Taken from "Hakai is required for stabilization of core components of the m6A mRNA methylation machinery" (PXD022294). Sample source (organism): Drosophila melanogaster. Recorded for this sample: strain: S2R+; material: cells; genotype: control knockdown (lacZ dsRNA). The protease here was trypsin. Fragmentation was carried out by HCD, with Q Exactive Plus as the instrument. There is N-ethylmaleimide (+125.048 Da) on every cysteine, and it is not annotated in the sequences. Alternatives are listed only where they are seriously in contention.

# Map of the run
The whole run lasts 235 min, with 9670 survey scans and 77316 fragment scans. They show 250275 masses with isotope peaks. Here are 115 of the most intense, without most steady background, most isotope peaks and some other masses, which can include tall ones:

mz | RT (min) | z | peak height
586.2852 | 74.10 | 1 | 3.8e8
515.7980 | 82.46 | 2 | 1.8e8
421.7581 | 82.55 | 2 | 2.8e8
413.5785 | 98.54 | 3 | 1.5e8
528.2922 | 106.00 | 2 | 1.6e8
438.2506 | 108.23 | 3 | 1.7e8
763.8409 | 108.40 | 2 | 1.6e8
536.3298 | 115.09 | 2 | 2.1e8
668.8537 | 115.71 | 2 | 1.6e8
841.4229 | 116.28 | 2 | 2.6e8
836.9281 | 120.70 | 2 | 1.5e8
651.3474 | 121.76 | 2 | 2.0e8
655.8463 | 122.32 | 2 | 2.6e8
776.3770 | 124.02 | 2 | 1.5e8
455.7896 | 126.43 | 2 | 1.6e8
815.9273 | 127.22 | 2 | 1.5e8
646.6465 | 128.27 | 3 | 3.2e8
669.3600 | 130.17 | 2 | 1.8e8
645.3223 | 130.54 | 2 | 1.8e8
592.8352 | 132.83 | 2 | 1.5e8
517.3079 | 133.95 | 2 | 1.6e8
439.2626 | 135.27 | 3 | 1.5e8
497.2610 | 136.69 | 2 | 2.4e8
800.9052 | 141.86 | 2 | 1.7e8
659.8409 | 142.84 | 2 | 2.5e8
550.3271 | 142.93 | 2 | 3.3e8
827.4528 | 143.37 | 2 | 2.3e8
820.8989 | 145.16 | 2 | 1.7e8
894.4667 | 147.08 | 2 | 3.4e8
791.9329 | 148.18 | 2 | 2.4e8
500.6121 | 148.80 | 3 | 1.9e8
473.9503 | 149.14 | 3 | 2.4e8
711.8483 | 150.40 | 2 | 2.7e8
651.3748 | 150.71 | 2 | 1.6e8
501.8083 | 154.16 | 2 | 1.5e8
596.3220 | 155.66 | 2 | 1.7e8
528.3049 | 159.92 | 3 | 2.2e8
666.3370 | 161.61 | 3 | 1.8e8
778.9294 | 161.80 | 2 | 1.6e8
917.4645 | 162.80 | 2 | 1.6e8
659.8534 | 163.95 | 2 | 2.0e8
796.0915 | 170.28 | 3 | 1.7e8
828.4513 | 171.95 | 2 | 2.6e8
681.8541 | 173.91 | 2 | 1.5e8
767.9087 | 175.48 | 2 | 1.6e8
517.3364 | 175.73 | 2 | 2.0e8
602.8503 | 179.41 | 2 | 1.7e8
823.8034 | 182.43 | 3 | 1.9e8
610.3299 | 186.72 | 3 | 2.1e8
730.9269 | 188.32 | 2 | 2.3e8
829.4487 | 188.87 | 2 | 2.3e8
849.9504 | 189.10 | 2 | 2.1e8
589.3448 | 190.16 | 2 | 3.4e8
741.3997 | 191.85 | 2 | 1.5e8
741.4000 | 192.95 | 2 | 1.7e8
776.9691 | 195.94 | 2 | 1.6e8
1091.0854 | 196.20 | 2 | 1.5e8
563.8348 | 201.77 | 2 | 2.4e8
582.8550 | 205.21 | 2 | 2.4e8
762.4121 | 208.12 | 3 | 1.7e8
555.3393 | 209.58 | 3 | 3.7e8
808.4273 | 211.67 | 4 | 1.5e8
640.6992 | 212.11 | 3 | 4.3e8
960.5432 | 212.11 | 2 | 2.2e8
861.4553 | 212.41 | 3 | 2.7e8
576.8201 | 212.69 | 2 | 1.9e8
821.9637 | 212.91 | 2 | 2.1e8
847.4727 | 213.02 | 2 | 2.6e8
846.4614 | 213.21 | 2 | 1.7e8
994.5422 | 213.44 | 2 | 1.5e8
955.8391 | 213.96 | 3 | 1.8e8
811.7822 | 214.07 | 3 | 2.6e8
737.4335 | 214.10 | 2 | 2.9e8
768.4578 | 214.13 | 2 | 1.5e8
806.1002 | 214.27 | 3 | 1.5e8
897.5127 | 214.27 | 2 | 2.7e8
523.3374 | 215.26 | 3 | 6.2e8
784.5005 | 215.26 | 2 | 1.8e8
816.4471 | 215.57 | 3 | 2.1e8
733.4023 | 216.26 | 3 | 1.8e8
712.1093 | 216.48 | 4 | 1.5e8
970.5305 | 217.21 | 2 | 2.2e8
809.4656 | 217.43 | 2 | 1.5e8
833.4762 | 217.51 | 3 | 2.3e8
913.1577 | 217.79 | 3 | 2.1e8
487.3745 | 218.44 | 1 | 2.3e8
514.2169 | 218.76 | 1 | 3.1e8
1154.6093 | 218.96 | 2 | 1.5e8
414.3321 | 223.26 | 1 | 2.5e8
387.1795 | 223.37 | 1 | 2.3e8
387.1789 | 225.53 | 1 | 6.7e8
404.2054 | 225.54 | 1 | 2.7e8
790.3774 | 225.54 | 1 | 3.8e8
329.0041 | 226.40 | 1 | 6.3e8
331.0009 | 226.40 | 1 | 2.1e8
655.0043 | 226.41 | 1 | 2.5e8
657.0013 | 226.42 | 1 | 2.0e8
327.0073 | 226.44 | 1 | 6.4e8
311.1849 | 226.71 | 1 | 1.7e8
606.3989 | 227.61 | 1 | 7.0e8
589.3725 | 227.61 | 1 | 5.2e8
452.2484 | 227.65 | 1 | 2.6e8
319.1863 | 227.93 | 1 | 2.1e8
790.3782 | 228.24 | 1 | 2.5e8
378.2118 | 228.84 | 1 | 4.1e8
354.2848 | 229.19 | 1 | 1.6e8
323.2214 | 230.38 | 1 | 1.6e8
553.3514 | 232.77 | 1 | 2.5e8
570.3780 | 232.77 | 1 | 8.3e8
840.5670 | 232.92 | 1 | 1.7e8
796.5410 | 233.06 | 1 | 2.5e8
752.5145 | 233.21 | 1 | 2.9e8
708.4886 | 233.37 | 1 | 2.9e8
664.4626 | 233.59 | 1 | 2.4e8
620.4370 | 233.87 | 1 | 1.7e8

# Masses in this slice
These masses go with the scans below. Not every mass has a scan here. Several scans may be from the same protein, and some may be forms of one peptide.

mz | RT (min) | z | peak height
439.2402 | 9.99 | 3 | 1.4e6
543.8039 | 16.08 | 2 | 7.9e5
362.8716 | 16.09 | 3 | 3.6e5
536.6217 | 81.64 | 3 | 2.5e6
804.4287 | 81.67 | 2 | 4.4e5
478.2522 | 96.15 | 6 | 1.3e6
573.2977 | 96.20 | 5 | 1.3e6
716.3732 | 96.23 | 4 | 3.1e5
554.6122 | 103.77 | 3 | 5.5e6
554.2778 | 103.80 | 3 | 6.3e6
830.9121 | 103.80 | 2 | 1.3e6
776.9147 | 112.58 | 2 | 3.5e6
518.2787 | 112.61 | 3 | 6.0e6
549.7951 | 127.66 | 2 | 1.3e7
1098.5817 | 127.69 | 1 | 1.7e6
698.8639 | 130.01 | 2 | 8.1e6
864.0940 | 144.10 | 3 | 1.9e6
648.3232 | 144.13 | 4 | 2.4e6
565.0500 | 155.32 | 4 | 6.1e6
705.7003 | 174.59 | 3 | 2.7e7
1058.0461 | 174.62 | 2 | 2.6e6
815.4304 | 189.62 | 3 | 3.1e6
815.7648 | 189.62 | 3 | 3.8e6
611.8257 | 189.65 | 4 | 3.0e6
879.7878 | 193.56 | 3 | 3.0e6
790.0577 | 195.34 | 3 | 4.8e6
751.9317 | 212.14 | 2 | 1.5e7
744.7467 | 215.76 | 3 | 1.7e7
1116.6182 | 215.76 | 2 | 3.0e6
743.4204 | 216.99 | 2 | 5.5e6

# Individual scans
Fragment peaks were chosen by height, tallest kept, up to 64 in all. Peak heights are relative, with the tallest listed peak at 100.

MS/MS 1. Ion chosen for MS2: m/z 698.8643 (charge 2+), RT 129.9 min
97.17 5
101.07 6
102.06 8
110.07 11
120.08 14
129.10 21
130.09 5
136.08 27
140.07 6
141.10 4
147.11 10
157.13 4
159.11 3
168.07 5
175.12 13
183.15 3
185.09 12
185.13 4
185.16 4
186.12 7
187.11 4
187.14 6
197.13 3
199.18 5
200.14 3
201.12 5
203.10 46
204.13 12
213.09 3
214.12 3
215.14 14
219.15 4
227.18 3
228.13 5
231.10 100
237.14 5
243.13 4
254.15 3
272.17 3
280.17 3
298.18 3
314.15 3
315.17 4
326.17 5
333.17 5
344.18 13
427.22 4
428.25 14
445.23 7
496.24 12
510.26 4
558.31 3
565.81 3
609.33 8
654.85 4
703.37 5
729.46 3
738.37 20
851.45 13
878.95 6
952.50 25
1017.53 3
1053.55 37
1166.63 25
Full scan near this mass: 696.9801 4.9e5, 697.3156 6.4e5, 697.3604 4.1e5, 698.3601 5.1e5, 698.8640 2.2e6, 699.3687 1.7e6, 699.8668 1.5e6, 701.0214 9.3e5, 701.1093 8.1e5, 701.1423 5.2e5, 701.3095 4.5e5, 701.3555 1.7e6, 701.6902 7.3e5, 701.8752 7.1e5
Match: TEITTIELYEGK - 99%
Protein: ER membrane protein complex subunit 1 (EMC1, Q9VHY6)
Annotation: 147.11 = y1, 204.13 = y2, 333.17 = y3, 496.24 = y4, 609.33 = y5, 738.37 = y6, 851.45 = y7, 952.50 = y8, 1053.55 = y9, 1166.63 = y10, 231.10 = b2, 344.18 = b3, 445.23 = b4, 129.10 = y1-18, 130.09 = y1-17, 186.12 = y2-18, 187.11 = y2-17, 315.17 = y3-18, 213.09 = b2-18, 326.17 = b3-18, 427.22 = b4-18, 203.10 = a2, 187.14 = internal IT-28, 197.13 = internal IT-18, 215.14 = internal IT, 243.13 = internal EI, 102.06 = immonium E, 136.08 = immonium Y

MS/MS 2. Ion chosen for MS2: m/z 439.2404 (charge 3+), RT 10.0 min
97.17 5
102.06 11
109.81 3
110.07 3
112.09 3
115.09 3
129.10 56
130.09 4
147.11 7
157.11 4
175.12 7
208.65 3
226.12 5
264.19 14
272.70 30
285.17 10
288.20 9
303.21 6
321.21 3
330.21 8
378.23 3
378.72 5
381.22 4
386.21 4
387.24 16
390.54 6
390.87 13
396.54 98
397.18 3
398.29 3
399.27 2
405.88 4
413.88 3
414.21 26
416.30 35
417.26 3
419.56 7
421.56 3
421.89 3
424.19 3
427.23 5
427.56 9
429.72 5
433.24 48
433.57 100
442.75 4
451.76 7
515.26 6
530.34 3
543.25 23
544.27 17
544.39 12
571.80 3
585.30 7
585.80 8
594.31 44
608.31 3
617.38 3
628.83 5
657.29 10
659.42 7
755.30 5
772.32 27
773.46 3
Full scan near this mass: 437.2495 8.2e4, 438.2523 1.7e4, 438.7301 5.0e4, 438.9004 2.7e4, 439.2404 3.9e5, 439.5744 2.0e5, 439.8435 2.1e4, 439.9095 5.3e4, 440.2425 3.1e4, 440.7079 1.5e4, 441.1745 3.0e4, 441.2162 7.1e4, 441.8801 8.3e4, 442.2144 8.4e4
Match: unknown

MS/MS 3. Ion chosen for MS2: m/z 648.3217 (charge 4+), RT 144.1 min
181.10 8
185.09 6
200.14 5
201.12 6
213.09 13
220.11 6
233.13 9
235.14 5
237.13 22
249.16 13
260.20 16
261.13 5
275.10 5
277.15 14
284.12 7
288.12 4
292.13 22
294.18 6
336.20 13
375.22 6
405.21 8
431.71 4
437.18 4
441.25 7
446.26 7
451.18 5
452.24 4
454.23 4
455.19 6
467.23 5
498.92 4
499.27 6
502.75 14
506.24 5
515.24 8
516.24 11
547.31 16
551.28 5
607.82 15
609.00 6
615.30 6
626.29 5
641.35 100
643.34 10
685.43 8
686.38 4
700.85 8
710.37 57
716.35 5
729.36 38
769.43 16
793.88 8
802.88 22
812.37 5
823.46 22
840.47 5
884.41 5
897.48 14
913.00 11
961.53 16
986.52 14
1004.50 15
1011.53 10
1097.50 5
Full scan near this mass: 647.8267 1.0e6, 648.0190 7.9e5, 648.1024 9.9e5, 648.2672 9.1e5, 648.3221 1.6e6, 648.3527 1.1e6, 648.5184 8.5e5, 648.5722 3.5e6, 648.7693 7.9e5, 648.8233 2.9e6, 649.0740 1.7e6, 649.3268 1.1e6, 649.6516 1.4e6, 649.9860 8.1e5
Match: VHVYPEHAAPLADGM(+15.99)YLYTADLK - 99%
Protein: ER membrane protein complex subunit 1 (EMC1, Q9VHY6)
Annotation: 260.20 = y2, 375.22 = y3, 446.26 = y4, 547.31 = y5, 710.37 = y6, 823.46 = y7, 986.52 = y8, 237.13 = b2, 336.20 = b3, 499.27 = b4, 431.71 = b7^2, 467.23 = b8^2, 1004.50 = b9, 502.75 = b9^2, 551.28 = b10^2, 607.82 = b11^2, 643.34 = b12^2, 700.85 = b13^2, 729.36 = b14^2, 802.88 = b15^2, 884.41 = b16^2, 249.16 = internal YL-28, 277.15 = internal YL, 288.12 = internal TAD, 451.18 = internal YTAD, 454.23 = internal PLADG, 506.24 = internal PEHAA

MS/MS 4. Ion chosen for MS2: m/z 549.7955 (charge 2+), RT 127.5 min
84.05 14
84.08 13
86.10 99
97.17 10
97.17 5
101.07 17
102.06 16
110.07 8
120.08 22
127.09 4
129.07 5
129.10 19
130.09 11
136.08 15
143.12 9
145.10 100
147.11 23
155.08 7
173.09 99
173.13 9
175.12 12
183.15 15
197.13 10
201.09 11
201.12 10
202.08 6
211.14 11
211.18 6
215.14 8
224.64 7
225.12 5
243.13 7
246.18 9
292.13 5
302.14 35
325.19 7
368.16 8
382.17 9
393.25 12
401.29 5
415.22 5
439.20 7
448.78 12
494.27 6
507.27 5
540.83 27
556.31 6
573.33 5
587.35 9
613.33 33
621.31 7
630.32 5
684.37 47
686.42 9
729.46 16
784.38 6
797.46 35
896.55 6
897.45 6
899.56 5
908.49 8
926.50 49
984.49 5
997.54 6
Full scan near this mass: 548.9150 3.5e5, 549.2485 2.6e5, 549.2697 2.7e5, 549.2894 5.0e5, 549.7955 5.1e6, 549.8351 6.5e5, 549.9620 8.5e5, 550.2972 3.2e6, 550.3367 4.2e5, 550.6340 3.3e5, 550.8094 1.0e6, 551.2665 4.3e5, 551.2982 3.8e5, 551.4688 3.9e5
Match: TAELAGYFVK - 99%
Protein: ER membrane protein complex subunit 1 (EMC1, Q9VHY6)
Annotation: 147.11 = y1, 246.18 = y2, 393.25 = y3, 556.31 = y4, 613.33 = y5, 684.37 = y6, 797.46 = y7, 926.50 = y8, 997.54 = y9, 173.09 = b2, 302.14 = b3, 415.22 = b4, 129.10 = y1-18, 130.09 = y1-17, 908.49 = y8-18, 155.08 = b2-18, 145.10 = a2, 101.07 = internal AG-28, 129.07 = internal AG, 201.09 = internal AE, 215.14 = internal EL-28, 225.12 = internal EL-18, 243.13 = internal EL, 292.13 = internal AGY, 368.16 = internal GYF, 439.20 = internal AGYF, 84.05 = immonium E-18, 84.08 = immonium K-17, 86.10 = immonium L/I, 102.06 = immonium E, 120.08 = immonium F, 136.08 = immonium Y

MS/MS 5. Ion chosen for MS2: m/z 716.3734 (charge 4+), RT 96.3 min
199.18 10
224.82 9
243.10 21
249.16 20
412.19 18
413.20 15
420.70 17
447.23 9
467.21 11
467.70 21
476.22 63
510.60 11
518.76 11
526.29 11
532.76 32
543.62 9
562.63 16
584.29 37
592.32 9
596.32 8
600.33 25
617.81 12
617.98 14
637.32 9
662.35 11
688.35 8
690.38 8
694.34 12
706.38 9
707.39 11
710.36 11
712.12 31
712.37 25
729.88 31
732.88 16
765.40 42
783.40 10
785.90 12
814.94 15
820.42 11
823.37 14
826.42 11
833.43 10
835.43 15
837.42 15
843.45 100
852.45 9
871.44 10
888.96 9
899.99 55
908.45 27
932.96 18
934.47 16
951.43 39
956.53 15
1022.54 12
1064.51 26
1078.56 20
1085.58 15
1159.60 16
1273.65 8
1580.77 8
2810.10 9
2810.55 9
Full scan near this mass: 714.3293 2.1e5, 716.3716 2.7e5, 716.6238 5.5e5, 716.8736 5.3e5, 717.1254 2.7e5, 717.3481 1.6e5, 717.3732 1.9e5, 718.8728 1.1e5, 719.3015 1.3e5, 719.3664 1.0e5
Match: LGGHNSEQQIIGVAGKNPIEHVHSQGR - 99%
Protein: ER membrane protein complex subunit 1 (EMC1, Q9VHY6)
Annotation: 447.23 = y4, 584.29 = y5, 820.42 = y7, 1159.60 = y10, 1273.65 = y11, 637.32 = y11^2, 729.88 = y13^2, 765.40 = y14^2, 510.60 = y14^3, 814.94 = y15^2, 543.62 = y15^3, 843.45 = y16^2, 562.63 = y16^3, 899.99 = y17^2, 600.33 = y17^3, 956.53 = y18^2, 833.43 = y23^3, 823.37 = b8, 412.19 = b8^2, 951.43 = b9, 476.22 = b9^2, 1064.51 = b10, 532.76 = b10^2, 617.81 = b12^2, 852.45 = b17^2, 467.21 = b9-18^2, 467.70 = b9-17^2, 712.12 = precursor-17^4, 712.37 = precursor-17^4 isotope

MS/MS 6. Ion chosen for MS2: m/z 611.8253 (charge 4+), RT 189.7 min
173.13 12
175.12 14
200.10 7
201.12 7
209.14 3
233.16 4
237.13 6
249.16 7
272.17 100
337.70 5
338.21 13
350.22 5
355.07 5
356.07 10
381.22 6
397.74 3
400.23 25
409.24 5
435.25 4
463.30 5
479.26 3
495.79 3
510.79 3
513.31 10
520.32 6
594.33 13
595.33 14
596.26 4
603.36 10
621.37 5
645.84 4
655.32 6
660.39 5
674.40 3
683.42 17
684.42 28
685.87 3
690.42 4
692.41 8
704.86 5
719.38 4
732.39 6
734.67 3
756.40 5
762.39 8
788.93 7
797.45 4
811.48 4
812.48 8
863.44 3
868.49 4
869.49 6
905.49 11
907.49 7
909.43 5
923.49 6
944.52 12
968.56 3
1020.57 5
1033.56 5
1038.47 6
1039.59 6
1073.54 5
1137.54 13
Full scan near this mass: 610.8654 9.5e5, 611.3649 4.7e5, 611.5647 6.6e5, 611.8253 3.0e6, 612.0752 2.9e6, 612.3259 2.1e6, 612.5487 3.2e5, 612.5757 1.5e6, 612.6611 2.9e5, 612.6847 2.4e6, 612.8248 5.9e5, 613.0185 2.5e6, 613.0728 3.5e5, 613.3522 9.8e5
Match: HVLIGTASGSIVEM(+15.99)PWHLLDPR - 99%
Protein: ER membrane protein complex subunit 1 (EMC1, Q9VHY6)
Annotation: 175.12 = y1, 272.17 = y2, 1033.56 = y8, 655.32 = y10^2, 704.86 = y11^2, 237.13 = b2, 350.22 = b3, 463.30 = b4, 520.32 = b5, 621.37 = b6, 692.41 = b7, 923.49 = b10, 603.36 = b6-18, 674.40 = b7-18, 337.70 = b7-18^2, 381.22 = b8-18^2, 905.49 = b10-18, 209.14 = a2, 479.26 = internal HLLD, 762.39 = internal PWHLLD
Further peaks fit a co-eluting peptide: RPPLEYLVAHASELIK (3+), giving 660.39 = y6, 756.40 = b6, 797.45 = y7, 868.49 = y8, 869.49 = b7, 968.56 = b8, 1039.59 = b9

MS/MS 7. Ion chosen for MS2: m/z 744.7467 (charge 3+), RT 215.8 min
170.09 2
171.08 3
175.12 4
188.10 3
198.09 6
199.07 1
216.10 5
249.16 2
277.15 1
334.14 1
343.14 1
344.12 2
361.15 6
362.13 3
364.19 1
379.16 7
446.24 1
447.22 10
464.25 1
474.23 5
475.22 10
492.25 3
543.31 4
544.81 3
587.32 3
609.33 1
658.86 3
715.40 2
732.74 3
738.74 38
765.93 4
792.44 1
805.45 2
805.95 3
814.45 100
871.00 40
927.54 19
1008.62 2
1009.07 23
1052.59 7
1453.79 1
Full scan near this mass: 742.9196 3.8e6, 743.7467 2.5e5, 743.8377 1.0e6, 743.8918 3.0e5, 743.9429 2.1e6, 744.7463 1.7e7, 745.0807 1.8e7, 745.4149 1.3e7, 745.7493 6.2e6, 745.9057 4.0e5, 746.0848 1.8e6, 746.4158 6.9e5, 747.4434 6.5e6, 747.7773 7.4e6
Match: QSYILPTIVEALRETITER - 99%
Protein: ER membrane protein complex subunit 1 (EMC1, Q9VHY6)
Annotation: 175.12 = y1, 544.81 = y9^2, 609.33 = y10^2, 658.86 = y11^2, 715.40 = y12^2, 765.93 = y13^2, 814.45 = y14^2, 871.00 = y15^2, 927.54 = y16^2, 1009.07 = y17^2, 1052.59 = y18^2, 216.10 = b2, 379.16 = b3, 492.25 = b4, 805.45 = y14-18^2, 805.95 = y14-17^2, 198.09 = b2-18, 199.07 = b2-17, 361.15 = b3-18, 362.13 = b3-17, 474.23 = b4-18, 475.22 = b4-17, 587.32 = b5-18, 188.10 = a2, 464.25 = a4, 738.74 = precursor-18^3, 249.16 = internal YI-28, 277.15 = internal YI, 364.19 = internal SYI

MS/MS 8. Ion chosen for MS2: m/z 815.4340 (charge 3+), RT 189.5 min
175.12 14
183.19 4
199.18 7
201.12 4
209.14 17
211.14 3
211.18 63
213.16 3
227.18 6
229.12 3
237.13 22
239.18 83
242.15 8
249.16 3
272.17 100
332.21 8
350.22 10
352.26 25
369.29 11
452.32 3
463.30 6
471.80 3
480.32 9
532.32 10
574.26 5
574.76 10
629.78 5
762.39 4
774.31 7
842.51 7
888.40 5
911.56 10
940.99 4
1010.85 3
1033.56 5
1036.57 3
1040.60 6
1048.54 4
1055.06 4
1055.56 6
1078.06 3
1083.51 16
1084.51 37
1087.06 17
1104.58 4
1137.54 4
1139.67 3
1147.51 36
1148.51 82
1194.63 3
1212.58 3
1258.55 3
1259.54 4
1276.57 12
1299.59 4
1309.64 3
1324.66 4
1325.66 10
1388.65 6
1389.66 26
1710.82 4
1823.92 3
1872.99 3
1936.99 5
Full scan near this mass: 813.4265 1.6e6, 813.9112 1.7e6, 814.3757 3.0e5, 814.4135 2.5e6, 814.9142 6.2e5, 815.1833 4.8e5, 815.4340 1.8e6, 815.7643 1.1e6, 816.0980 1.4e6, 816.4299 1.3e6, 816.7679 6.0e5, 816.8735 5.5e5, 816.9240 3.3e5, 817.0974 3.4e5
The same neutral mass as scan 6, at another charge and at about the same time. Shared peaks include that scan's b2, b3, b4, y1, y2 and y8.
Match: HVLIGTASGSIVEM(+15.99)PWHLLDPR - 90%
Protein: ER membrane protein complex subunit 1 (EMC1, Q9VHY6)
Annotation: 175.12 = y1, 272.17 = y2, 1033.56 = y8, 1309.64 = y10, 1823.92 = y16, 1104.58 = y20^2, 237.13 = b2, 350.22 = b3, 463.30 = b4, 1036.57 = b11, 1087.06 = b20^2, 332.21 = b3-18, 1078.06 = b20-18^2, 209.14 = a2, 762.39 = internal PWHLLD

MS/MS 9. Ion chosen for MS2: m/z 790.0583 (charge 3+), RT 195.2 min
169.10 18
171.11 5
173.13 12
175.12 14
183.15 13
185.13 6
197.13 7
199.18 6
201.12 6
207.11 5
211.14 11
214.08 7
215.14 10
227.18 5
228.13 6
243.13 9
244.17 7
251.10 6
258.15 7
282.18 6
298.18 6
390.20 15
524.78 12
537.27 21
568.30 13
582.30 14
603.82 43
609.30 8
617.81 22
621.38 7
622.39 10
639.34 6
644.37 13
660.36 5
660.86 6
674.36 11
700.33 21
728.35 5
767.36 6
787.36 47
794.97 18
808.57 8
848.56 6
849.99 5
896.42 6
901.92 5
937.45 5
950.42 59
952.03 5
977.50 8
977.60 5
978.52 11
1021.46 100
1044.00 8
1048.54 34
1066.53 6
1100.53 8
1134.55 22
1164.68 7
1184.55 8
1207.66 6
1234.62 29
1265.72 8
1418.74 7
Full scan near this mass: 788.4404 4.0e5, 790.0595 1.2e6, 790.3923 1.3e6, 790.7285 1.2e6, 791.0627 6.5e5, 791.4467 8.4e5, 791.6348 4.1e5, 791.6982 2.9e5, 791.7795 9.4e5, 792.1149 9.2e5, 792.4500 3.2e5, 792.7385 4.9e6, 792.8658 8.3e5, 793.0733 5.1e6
Match: APLSIVHSENWLAYSYFNEK - 99%
Protein: ER membrane protein complex subunit 1 (EMC1, Q9VHY6)
Annotation: 390.20 = y3, 537.27 = y4, 700.33 = y5, 787.36 = y6, 950.42 = y7, 1021.46 = y8, 1134.55 = y9, 1044.00 = y17^2, 1100.53 = y18^2, 169.10 = b2, 282.18 = b3, 1048.54 = b10, 524.78 = b10^2, 1234.62 = b11, 617.81 = b11^2, 674.36 = b12^2, 1418.74 = b13, 258.15 = y2-18, 609.30 = b11-17^2, 173.13 = internal LS-28, 183.15 = internal PL-28, 185.13 = internal LA, 201.12 = internal LS, 211.14 = internal PL, 251.10 = internal YS, 298.18 = internal PLS

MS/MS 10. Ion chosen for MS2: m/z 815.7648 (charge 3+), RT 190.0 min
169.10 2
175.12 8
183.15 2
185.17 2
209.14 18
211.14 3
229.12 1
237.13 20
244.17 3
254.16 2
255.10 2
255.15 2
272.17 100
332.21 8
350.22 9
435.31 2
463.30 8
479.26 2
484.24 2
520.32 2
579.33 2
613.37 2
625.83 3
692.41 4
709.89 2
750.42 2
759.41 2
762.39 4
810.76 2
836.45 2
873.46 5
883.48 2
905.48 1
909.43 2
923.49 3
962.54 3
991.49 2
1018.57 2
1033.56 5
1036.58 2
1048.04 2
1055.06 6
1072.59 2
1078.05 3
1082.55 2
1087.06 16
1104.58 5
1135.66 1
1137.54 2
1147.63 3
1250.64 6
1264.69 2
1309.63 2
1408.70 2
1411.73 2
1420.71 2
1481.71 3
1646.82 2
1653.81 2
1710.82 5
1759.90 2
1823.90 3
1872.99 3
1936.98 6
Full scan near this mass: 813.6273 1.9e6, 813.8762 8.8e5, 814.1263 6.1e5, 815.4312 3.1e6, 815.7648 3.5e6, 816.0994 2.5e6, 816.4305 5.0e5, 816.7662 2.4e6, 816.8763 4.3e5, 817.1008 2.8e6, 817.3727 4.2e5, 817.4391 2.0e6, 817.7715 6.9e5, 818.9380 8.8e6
Match: HVLIGTASGSIVEM(+15.99)PWHLLDPR selected as M+1 - 99%
Protein: ER membrane protein complex subunit 1 (EMC1, Q9VHY6)
Annotation: 175.12 = y1, 272.17 = y2, 613.37 = y5, 750.42 = y6, 1033.56 = y8, 1309.63 = y10, 1408.70 = y11, 1823.90 = y16, 991.49 = y18^2, 1048.04 = y19^2, 1104.58 = y20^2, 237.13 = b2, 350.22 = b3, 463.30 = b4, 520.32 = b5, 692.41 = b7, 923.49 = b10, 1036.58 = b11, 1264.69 = b13, 1411.73 = b14, 1087.06 = b20^2, 254.16 = y2-18, 255.15 = y2-17, 1759.90 = y16-64, 332.21 = b3-18, 905.48 = b10-18, 1018.57 = b11-18, 1078.05 = b20-18^2, 209.14 = a2, 435.31 = a4, 229.12 = internal VE, 479.26 = internal HLLD, 762.39 = internal PWHLLD

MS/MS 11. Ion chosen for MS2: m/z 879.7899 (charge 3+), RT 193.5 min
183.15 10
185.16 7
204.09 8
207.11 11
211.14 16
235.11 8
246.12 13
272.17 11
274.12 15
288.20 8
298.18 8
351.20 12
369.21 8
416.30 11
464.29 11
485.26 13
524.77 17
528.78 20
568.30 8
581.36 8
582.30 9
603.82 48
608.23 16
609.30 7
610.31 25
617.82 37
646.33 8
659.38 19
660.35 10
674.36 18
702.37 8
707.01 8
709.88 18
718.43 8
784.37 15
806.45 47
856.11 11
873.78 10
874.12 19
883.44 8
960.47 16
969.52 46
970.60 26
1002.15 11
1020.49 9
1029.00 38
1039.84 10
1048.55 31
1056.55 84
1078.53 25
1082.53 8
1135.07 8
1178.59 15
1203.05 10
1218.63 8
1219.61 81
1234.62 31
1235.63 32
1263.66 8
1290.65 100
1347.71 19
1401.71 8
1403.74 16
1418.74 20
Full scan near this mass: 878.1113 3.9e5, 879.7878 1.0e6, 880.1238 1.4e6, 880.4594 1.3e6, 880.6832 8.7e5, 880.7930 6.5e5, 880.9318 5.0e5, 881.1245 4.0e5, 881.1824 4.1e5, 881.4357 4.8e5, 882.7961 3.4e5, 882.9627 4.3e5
Against scan 9, this peptide measures about 269.19 Da heavier. Shared peaks include that scan's b10, b10^2, b11, b11^2, b12^2 and b13. Moved by the same mass: scan 9's y3 to 659.38 (y5 here), y4 to 806.45 (y6 here), y5 to 969.52 (y7 here), y6 to 1056.55 (y8 here), y7 to 1219.61 (y9 here).
Match: APLSIVHSENWLAYSYFNEKLR - 99%
Protein: ER membrane protein complex subunit 1 (EMC1, Q9VHY6)
Annotation: 288.20 = y2, 416.30 = y3, 659.38 = y5, 806.45 = y6, 969.52 = y7, 485.26 = y7^2, 1056.55 = y8, 528.78 = y8^2, 1219.61 = y9, 610.31 = y9^2, 1290.65 = y10, 1403.74 = y11, 702.37 = y11^2, 960.47 = y15^2, 1029.00 = y16^2, 1078.53 = y17^2, 1135.07 = y18^2, 1178.59 = y19^2, 856.11 = y21^3, 369.21 = b4, 581.36 = b6, 718.43 = b7, 1048.55 = b10, 524.77 = b10^2, 1234.62 = b11, 617.82 = b11^2, 1347.71 = b12, 674.36 = b12^2, 1418.74 = b13, 709.88 = b13^2, 1020.49 = y16-17^2, 351.20 = b4-18, 464.29 = b5-18, 609.30 = b11-17^2, 1401.71 = b13-17, 873.78 = precursor-18^3, 874.12 = precursor-17^3, 183.15 = internal PL-28, 207.11 = internal AY-28, 211.14 = internal PL, 235.11 = internal AY, 298.18 = internal PLS, 1235.63 = b11 isotope

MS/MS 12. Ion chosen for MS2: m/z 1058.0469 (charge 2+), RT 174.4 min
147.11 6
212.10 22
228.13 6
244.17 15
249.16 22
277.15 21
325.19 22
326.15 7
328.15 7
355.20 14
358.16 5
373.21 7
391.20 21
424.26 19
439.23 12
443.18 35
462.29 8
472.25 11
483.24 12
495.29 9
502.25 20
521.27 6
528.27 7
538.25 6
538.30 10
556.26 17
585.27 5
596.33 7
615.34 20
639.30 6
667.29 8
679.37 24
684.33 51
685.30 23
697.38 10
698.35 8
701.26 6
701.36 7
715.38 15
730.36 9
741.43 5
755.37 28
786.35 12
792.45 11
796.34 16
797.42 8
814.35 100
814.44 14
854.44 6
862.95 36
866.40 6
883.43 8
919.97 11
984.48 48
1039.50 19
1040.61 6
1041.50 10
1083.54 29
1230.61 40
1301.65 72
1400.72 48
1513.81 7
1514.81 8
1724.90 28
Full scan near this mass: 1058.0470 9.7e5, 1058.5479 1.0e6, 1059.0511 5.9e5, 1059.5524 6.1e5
Match: YINPNLVAFVTQAPDSTHK - 99%
Protein: ER membrane protein complex subunit 1 (EMC1, Q9VHY6)
Annotation: 147.11 = y1, 472.25 = y4, 684.33 = y6, 755.37 = y7, 883.43 = y8, 984.48 = y9, 1083.54 = y10, 1230.61 = y11, 1301.65 = y12, 1400.72 = y13, 1513.81 = y14, 1724.90 = y16, 862.95 = y16^2, 919.97 = y17^2, 277.15 = b2, 391.20 = b3, 715.38 = b6, 814.44 = b7, 866.40 = y8-17, 854.44 = y16-17^2, 585.27 = b5-17, 698.35 = b6-17, 797.42 = b7-17, 249.16 = a2, 212.10 = internal NP, 228.13 = internal IN, 325.19 = internal INP, 326.15 = internal NPN, 424.26 = internal PNLV, 439.23 = internal INPN, 495.29 = internal PNLVA, 1514.81 = y14 isotope

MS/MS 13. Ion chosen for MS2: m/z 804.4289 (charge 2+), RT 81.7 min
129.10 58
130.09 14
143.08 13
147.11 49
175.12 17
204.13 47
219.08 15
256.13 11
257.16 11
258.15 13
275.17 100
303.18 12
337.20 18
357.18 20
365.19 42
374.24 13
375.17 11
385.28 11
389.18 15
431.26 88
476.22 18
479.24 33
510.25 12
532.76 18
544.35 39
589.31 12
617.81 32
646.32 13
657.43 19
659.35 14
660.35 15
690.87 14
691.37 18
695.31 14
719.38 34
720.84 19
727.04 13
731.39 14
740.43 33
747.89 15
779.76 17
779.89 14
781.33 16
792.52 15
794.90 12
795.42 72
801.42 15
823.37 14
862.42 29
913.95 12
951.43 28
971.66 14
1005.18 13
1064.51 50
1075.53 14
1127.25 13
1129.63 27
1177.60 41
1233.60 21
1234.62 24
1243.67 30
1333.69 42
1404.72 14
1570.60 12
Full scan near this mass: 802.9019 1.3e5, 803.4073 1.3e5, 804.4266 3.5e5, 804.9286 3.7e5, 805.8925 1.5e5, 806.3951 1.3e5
Compared with scan 5, this peptide measures about 1254.62 Da lighter. Shared peaks include scan 5's b8, b9, b9^2, b10, b10^2 and b12^2.
Match: LGGHNSEQQIIGVAGK - 99%
Protein: ER membrane protein complex subunit 1 (EMC1, Q9VHY6)
Annotation: 147.11 = y1, 204.13 = y2, 275.17 = y3, 374.24 = y4, 431.26 = y5, 544.35 = y6, 657.43 = y7, 1129.63 = y11, 1243.67 = y12, 690.87 = y13^2, 719.38 = y14^2, 747.89 = y15^2, 365.19 = b4, 479.24 = b5, 695.31 = b7, 823.37 = b8, 951.43 = b9, 476.22 = b9^2, 1064.51 = b10, 532.76 = b10^2, 1177.60 = b11, 589.31 = b11^2, 1234.62 = b12, 617.81 = b12^2, 1333.69 = b13, 1404.72 = b14, 129.10 = y1-18, 130.09 = y1-17, 257.16 = y3-18, 258.15 = y3-17, 337.20 = a4, 795.42 = precursor-18^2, 691.37 = y13^2 isotope

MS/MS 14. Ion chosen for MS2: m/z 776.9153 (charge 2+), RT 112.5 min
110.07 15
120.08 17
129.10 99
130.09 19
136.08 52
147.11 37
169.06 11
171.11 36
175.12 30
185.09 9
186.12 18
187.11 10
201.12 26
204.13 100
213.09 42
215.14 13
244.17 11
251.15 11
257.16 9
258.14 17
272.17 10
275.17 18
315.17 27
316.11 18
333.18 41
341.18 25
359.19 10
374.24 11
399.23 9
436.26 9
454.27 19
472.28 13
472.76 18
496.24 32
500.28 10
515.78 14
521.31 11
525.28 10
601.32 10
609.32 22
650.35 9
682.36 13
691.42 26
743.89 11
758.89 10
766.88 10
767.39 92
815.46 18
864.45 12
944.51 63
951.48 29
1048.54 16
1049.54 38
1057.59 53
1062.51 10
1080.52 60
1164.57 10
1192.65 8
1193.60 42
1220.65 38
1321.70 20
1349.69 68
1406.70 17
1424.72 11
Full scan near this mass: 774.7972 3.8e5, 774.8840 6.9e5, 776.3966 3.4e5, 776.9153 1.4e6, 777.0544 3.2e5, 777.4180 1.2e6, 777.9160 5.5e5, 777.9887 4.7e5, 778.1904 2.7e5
Relative to scan 1, this peptide measures about 156.10 Da heavier. Shared peaks include scan 1's y1, y2, y3, y4 and y5. Shifted by that mass: that scan's b3 to 500.28 (b4 here).
Match: RTEITTIELYEGK - 99%
Protein: ER membrane protein complex subunit 1 (EMC1, Q9VHY6)
Annotation: 147.11 = y1, 204.13 = y2, 333.18 = y3, 496.24 = y4, 609.32 = y5, 500.28 = b4, 815.46 = b7, 944.51 = b8, 472.76 = b8^2, 1057.59 = b9, 1220.65 = b10, 1349.69 = b11, 1406.70 = b12, 129.10 = y1-18, 130.09 = y1-17, 186.12 = y2-18, 187.11 = y2-17, 315.17 = y3-18, 399.23 = b7-18^2, 1192.65 = a10, 1321.70 = a11, 215.14 = internal IT, 136.08 = immonium Y

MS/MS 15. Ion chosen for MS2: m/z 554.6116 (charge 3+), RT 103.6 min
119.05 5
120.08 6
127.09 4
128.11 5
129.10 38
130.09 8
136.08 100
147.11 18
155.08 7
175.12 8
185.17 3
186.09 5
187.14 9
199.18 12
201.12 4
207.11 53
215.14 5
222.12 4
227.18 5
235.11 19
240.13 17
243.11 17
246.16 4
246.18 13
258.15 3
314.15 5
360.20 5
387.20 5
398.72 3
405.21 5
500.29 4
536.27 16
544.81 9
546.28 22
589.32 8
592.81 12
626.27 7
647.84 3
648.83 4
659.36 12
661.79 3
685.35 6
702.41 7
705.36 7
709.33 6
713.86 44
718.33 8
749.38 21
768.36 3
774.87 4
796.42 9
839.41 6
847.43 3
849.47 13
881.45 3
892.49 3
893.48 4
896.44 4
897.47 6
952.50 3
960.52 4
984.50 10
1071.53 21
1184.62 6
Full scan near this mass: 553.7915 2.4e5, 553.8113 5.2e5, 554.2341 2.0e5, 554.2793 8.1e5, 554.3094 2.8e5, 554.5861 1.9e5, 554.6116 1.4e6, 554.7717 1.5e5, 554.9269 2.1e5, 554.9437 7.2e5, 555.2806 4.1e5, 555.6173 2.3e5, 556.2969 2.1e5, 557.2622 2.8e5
Match: YAGGQLSSTHIWNAR selected as M+1 - 99%
Protein: ER membrane protein complex subunit 1 (EMC1, Q9VHY6)
Annotation: 175.12 = y1, 246.16 = y2, 360.20 = y3, 546.28 = y4, 659.36 = y5, 796.42 = y6, 398.72 = y6^2, 897.47 = y7, 984.50 = y8, 1071.53 = y9, 536.27 = y9^2, 1184.62 = y10, 592.81 = y10^2, 685.35 = y12^2, 713.86 = y13^2, 749.38 = y14^2, 235.11 = b2, 647.84 = y11-18^2, 705.36 = y13-17^2, 207.11 = a2, 186.09 = internal GQ, 201.12 = internal LS, 243.11 = internal GGQ, 314.15 = internal AGGQ, 136.08 = immonium Y

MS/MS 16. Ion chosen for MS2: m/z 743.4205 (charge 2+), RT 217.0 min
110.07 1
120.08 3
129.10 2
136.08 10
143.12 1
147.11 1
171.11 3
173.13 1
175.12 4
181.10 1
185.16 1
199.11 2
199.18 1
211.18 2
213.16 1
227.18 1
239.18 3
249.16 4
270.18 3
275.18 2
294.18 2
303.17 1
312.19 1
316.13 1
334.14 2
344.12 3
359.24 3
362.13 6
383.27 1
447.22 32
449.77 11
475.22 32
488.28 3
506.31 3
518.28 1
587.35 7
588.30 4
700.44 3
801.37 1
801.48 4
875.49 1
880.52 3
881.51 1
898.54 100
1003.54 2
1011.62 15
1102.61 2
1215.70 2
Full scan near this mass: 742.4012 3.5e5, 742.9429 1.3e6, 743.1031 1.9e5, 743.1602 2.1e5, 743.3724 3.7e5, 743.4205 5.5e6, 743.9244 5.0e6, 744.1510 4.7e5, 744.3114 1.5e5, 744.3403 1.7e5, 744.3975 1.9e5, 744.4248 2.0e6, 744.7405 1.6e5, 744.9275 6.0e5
Match: (-17.03)-QSYILPTIVEALR - 99%
Protein: ER membrane protein complex subunit 1 (EMC1, Q9VHY6)
Annotation: 175.12 = y1, 359.24 = y3, 488.28 = y4, 587.35 = y5, 700.44 = y6, 801.48 = y7, 898.54 = y8, 449.77 = y8^2, 1011.62 = y9, 506.31 = y9^2, 362.13 = b3, 475.22 = b4, 588.30 = b5, 880.52 = y8-18, 881.51 = y8-17, 344.12 = b3-18, 334.14 = a3, 447.22 = a4, 171.11 = internal PT-28, 181.10 = internal PT-18, 185.16 = internal IV-28, 199.11 = internal PT, 199.18 = internal IL-28, 213.16 = internal IV, 227.18 = internal IL, 294.18 = internal LPT-18, 312.19 = internal LPT, 136.08 = immonium Y

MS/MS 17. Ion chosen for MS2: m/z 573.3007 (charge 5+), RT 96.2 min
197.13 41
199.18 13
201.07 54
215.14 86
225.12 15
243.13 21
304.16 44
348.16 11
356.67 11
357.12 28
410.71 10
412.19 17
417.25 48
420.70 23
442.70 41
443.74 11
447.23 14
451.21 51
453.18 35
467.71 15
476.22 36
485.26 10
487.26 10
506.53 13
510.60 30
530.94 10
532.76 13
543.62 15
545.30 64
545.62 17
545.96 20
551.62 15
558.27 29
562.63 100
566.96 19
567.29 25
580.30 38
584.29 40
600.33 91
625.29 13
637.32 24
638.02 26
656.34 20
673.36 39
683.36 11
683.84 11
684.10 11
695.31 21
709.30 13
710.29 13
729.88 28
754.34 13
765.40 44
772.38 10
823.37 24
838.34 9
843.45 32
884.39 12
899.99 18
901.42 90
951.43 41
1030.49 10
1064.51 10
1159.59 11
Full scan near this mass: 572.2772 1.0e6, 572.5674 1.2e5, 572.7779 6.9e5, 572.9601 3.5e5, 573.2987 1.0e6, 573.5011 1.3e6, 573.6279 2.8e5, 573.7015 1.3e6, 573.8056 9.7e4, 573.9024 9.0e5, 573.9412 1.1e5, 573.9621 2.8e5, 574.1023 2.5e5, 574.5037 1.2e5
The same neutral mass as scan 5, in a different charge state and at about the same time. Recurring here: scan 5's y13^2, y14^2, y14^3, y15^3, y16^2, y16^3, y17^2 and y17^3.
Match: LGGHNSEQQIIGVAGKNPIEHVHSQGR - 99%
Protein: ER membrane protein complex subunit 1 (EMC1, Q9VHY6)
Annotation: 447.23 = y4, 584.29 = y5, 683.36 = y6, 410.71 = y7^2, 1159.59 = y10, 580.30 = y10^2, 637.32 = y11^2, 729.88 = y13^2, 765.40 = y14^2, 510.60 = y14^3, 543.62 = y15^3, 843.45 = y16^2, 562.63 = y16^3, 899.99 = y17^2, 600.33 = y17^3, 638.02 = y18^3, 695.31 = b7, 348.16 = b7^2, 823.37 = b8, 412.19 = b8^2, 951.43 = b9, 476.22 = b9^2, 1064.51 = b10, 532.76 = b10^2, 467.71 = b9-17^2, 215.14 = internal IE-28, 225.12 = internal IE-18, 243.13 = internal IE

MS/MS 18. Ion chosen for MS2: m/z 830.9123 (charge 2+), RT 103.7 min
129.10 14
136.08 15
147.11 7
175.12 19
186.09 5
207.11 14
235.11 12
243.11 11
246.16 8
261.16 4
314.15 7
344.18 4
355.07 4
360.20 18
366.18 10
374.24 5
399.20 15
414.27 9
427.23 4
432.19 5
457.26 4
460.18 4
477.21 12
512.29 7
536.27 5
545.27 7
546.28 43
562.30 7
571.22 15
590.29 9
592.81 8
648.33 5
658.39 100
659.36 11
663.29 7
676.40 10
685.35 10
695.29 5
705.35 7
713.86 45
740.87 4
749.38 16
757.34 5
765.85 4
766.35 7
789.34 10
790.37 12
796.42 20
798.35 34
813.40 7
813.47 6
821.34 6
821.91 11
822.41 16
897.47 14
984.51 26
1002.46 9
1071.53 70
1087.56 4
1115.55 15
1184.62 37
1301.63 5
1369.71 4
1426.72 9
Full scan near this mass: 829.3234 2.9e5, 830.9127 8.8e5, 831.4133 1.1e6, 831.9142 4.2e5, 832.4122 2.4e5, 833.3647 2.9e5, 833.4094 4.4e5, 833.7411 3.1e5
Match: YAGGQLSSTHIWNAR - 99%
Protein: ER membrane protein complex subunit 1 (EMC1, Q9VHY6)
Annotation: 175.12 = y1, 246.16 = y2, 360.20 = y3, 546.28 = y4, 659.36 = y5, 796.42 = y6, 897.47 = y7, 984.51 = y8, 1071.53 = y9, 536.27 = y9^2, 1184.62 = y10, 592.81 = y10^2, 1369.71 = y12, 685.35 = y12^2, 1426.72 = y13, 713.86 = y13^2, 749.38 = y14^2, 235.11 = b2, 477.21 = b5, 590.29 = b6, 1002.46 = b10, 1115.55 = b11, 1301.63 = b12, 648.33 = y11-17^2, 705.35 = y13-17^2, 740.87 = y14-17^2, 460.18 = b5-17, 207.11 = a2, 562.30 = a6, 1087.56 = a11, 821.91 = precursor-18^2, 822.41 = precursor-17^2, 186.09 = internal GQ, 243.11 = internal GGQ, 314.15 = internal AGGQ, 136.08 = immonium Y

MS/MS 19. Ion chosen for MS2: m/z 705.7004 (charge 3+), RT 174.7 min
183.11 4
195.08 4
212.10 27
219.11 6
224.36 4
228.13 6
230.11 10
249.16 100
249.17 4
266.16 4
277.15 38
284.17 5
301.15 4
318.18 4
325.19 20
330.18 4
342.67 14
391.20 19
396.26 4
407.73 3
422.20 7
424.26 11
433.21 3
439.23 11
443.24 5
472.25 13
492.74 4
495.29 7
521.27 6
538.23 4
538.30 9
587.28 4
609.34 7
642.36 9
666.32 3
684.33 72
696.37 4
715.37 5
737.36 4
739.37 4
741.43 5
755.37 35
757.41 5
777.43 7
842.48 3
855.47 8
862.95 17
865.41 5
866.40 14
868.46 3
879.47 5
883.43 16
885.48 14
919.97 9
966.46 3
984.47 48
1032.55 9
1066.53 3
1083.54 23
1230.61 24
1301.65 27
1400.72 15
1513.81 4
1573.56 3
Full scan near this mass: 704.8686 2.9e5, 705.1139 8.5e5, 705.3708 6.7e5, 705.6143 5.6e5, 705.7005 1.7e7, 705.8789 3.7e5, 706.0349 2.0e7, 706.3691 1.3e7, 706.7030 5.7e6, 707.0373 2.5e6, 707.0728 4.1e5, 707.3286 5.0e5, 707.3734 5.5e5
The same neutral mass as scan 12, at another charge and at about the same time. Shared peaks include scan 12's y9, y10, y11, y12, y13, y14, y16^2 and y17^2.
Match: YINPNLVAFVTQAPDSTHK - 99%
Protein: ER membrane protein complex subunit 1 (EMC1, Q9VHY6)
Annotation: 284.17 = y2, 472.25 = y4, 587.28 = y5, 684.33 = y6, 342.67 = y6^2, 755.37 = y7, 883.43 = y8, 984.47 = y9, 492.74 = y9^2, 1083.54 = y10, 1230.61 = y11, 1301.65 = y12, 1400.72 = y13, 1513.81 = y14, 757.41 = y14^2, 862.95 = y16^2, 919.97 = y17^2, 277.15 = b2, 391.20 = b3, 715.37 = b6, 885.48 = b8, 1032.55 = b9, 266.16 = y2-18, 666.32 = y6-18, 737.36 = y7-18, 865.41 = y8-18, 866.40 = y8-17, 433.21 = y8-18^2, 966.46 = y9-18, 868.46 = b8-17, 249.16 = a2, 212.10 = internal NP, 219.11 = internal AF, 228.13 = internal IN, 230.11 = internal TQ, 301.15 = internal TQA, 318.18 = internal VAF, 325.19 = internal INP, 424.26 = internal PNLV, 439.23 = internal INPN, 495.29 = internal PNLVA, 538.23 = internal PDSTH, 642.36 = internal PNLVAF

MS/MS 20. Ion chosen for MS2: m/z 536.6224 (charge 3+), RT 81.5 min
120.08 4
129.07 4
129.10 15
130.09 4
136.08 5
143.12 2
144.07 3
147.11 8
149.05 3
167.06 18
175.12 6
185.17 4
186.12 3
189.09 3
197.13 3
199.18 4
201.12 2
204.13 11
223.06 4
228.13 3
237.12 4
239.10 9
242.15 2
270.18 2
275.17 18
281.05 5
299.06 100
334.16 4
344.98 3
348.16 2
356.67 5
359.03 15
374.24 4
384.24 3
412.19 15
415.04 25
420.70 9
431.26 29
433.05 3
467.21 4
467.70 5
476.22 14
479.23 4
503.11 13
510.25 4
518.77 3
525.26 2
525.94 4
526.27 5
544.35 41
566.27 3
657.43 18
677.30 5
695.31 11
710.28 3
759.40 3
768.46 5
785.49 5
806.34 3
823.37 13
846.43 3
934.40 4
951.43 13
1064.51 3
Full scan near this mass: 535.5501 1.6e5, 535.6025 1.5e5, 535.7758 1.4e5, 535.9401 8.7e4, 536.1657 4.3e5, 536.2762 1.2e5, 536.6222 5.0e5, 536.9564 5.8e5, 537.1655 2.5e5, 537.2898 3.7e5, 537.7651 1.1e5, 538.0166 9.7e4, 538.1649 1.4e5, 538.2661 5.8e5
The same neutral mass as scan 13, in a different charge state and at about the same time. Recurring here: scan 13's b10, y1, y2, y3, y4, y5, y6 and y7.
Match: LGGHNSEQQIIGVAGK - 99%
Protein: ER membrane protein complex subunit 1 (EMC1, Q9VHY6)
Annotation: 147.11 = y1, 204.13 = y2, 275.17 = y3, 374.24 = y4, 431.26 = y5, 544.35 = y6, 657.43 = y7, 785.49 = y8, 228.13 = b3, 479.23 = b5, 566.27 = b6, 695.31 = b7, 348.16 = b7^2, 823.37 = b8, 412.19 = b8^2, 951.43 = b9, 476.22 = b9^2, 1064.51 = b10, 129.10 = y1-18, 130.09 = y1-17, 186.12 = y2-18, 768.46 = y8-17, 677.30 = b7-18, 806.34 = b8-17, 934.40 = b9-17, 467.21 = b9-18^2, 467.70 = b9-17^2, 143.12 = a2, 129.07 = internal AG, 242.15 = internal QI, 270.18 = internal IGV

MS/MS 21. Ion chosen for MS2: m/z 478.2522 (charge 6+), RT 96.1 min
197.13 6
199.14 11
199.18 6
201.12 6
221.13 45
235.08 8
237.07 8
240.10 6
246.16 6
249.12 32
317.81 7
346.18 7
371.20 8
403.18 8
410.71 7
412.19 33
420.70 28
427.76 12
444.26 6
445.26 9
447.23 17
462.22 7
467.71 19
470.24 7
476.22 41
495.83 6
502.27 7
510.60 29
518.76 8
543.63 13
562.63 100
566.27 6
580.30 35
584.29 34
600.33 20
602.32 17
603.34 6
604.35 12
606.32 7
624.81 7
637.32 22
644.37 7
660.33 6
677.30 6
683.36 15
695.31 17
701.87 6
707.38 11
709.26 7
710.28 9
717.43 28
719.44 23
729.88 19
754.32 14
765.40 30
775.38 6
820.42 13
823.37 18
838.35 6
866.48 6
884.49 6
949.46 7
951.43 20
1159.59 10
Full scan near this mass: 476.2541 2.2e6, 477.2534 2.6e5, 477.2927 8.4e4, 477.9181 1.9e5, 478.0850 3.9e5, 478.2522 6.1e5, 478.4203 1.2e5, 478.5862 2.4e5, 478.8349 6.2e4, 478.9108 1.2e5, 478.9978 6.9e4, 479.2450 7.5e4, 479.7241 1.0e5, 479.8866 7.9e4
Match: LGGHNSEQQIIGVAGKNPIEHVHSQGR selected as M+2 - 99%
Protein: ER membrane protein complex subunit 1 (EMC1, Q9VHY6)
Annotation: 447.23 = y4, 584.29 = y5, 683.36 = y6, 820.42 = y7, 410.71 = y7^2, 949.46 = y8, 1159.59 = y10, 580.30 = y10^2, 637.32 = y11^2, 729.88 = y13^2, 765.40 = y14^2, 510.60 = y14^3, 543.63 = y15^3, 562.63 = y16^3, 600.33 = y17^3, 566.27 = b6, 695.31 = b7, 823.37 = b8, 412.19 = b8^2, 951.43 = b9, 476.22 = b9^2, 677.30 = b7-18, 403.18 = b8-18^2, 467.71 = b9-17^2, 371.20 = internal AGKN

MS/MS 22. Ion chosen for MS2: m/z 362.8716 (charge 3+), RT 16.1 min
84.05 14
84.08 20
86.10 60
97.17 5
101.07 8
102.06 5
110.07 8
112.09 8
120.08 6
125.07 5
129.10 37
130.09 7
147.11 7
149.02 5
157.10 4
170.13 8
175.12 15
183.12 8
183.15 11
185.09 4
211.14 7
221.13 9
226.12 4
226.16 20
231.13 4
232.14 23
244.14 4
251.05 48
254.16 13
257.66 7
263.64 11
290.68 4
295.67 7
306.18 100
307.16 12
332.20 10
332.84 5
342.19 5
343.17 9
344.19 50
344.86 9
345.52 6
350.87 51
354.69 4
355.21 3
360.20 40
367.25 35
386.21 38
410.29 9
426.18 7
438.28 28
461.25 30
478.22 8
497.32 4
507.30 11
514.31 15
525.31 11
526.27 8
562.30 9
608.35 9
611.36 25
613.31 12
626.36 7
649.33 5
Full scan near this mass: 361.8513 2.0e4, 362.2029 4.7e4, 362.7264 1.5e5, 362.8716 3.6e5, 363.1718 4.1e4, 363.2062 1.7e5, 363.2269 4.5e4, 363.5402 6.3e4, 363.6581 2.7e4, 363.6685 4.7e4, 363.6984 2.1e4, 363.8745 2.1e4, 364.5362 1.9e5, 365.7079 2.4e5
Match: RPIASTTQGR - 99%
Protein: ER membrane protein complex subunit 1 (EMC1, Q9VHY6)
Annotation: 175.12 = y1, 232.14 = y2, 360.20 = y3, 461.25 = y4, 231.13 = y4^2, 562.30 = y5, 649.33 = y6, 254.16 = b2, 367.25 = b3, 438.28 = b4, 525.31 = b5, 626.36 = b6, 342.19 = y3-18, 343.17 = y3-17, 507.30 = b5-18, 608.35 = b6-18, 355.21 = b7-18^2, 410.29 = a4, 497.32 = a5, 84.05 = immonium Q-17, 86.10 = immonium L/I, 101.07 = immonium Q, 112.09 = immonium R-17

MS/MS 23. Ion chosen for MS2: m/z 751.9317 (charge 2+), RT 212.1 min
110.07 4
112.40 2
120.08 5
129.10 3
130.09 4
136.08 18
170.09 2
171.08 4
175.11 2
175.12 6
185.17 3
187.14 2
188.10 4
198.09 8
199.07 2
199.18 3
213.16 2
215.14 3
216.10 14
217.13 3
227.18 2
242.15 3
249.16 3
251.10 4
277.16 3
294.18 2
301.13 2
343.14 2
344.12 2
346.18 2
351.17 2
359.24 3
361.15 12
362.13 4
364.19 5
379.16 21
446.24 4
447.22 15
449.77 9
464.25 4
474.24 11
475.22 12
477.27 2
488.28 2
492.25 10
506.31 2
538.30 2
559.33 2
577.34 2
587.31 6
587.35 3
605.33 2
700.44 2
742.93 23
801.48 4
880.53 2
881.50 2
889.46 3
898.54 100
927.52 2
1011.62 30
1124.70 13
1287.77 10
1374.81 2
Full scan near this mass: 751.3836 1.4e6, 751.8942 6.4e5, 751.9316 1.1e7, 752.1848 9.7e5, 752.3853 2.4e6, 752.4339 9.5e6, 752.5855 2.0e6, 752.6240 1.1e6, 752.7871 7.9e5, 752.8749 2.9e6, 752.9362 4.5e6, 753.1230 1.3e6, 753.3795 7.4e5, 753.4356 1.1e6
Against scan 16, this peptide measures about 17.02 Da heavier. The peaks in common include that scan's y4, y5, y6, y7, y8, y8^2, y9 and y9^2. Shifted by that mass: that scan's b3 to 379.16, b4 to 492.25, b5 to 605.33.
Match: QSYILPTIVEALR - 99%
Protein: ER membrane protein complex subunit 1 (EMC1, Q9VHY6)
Annotation: 175.12 = y1, 359.24 = y3, 488.28 = y4, 587.35 = y5, 700.44 = y6, 801.48 = y7, 898.54 = y8, 449.77 = y8^2, 1011.62 = y9, 506.31 = y9^2, 1124.70 = y10, 1287.77 = y11, 1374.81 = y12, 216.10 = b2, 379.16 = b3, 492.25 = b4, 605.33 = b5, 880.53 = y8-18, 198.09 = b2-18, 199.07 = b2-17, 361.15 = b3-18, 362.13 = b3-17, 474.24 = b4-18, 475.22 = b4-17, 587.31 = b5-18, 188.10 = a2, 351.17 = a3, 464.25 = a4, 577.34 = a5, 742.93 = precursor-18^2, 185.17 = internal IV-28, 187.14 = internal TI-28, 199.18 = internal IL-28, 213.16 = internal IV, 215.14 = internal TI, 227.18 = internal IL, 249.16 = internal YI-28, 251.10 = internal SY, 277.16 = internal YI, 346.18 = internal SYI-18, 364.19 = internal SYI, 477.27 = internal SYIL, 136.08 = immonium Y

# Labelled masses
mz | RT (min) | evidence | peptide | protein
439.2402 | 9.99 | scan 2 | unlabelled | -
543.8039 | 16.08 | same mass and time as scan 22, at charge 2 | RPIASTTQGR | EMC1
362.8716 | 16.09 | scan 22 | RPIASTTQGR | EMC1
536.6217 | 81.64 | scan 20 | LGGHNSEQQIIGVAGK | EMC1
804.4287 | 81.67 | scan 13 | LGGHNSEQQIIGVAGK | EMC1
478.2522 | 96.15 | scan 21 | LGGHNSEQQIIGVAGKNPIEHVHSQGR selected as M+2 | EMC1
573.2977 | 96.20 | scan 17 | LGGHNSEQQIIGVAGKNPIEHVHSQGR | EMC1
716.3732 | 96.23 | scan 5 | LGGHNSEQQIIGVAGKNPIEHVHSQGR | EMC1
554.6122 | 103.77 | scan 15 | YAGGQLSSTHIWNAR selected as M+1 | EMC1
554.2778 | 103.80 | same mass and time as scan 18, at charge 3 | YAGGQLSSTHIWNAR | EMC1
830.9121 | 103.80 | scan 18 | YAGGQLSSTHIWNAR | EMC1
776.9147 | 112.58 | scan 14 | RTEITTIELYEGK | EMC1
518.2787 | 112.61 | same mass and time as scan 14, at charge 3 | RTEITTIELYEGK | EMC1
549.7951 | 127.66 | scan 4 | TAELAGYFVK | EMC1
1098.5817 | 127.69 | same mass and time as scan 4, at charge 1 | TAELAGYFVK | EMC1
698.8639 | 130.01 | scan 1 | TEITTIELYEGK | EMC1
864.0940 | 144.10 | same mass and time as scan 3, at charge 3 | VHVYPEHAAPLADGM(+15.99)YLYTADLK | EMC1
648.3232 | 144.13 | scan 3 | VHVYPEHAAPLADGM(+15.99)YLYTADLK | EMC1
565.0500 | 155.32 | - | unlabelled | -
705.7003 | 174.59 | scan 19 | YINPNLVAFVTQAPDSTHK | EMC1
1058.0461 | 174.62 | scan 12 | YINPNLVAFVTQAPDSTHK | EMC1
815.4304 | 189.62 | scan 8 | HVLIGTASGSIVEM(+15.99)PWHLLDPR | EMC1
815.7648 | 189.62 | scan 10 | HVLIGTASGSIVEM(+15.99)PWHLLDPR selected as M+1 | EMC1
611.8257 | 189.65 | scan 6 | HVLIGTASGSIVEM(+15.99)PWHLLDPR | EMC1
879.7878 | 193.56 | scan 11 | APLSIVHSENWLAYSYFNEKLR | EMC1
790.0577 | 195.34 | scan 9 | APLSIVHSENWLAYSYFNEK | EMC1
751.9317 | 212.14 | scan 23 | QSYILPTIVEALR | EMC1
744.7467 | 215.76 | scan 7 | QSYILPTIVEALRETITER | EMC1
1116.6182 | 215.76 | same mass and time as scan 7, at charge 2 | QSYILPTIVEALRETITER | EMC1
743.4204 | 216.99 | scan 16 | (-17.03)-QSYILPTIVEALR | EMC1

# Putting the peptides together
- Scans 1, 3, 4, 5, 6, 7, 8, 9, 10, 11, 12, 13, 14, 15, 16, 17, 18, 19, 20, 21, 22 and 23: 14 peptides of ER membrane protein complex subunit 1 (EMC1, Q9VHY6). These scans cover residues 573-647, 658-676, 702-736, 758-776 and 782-813 of its 915 residues.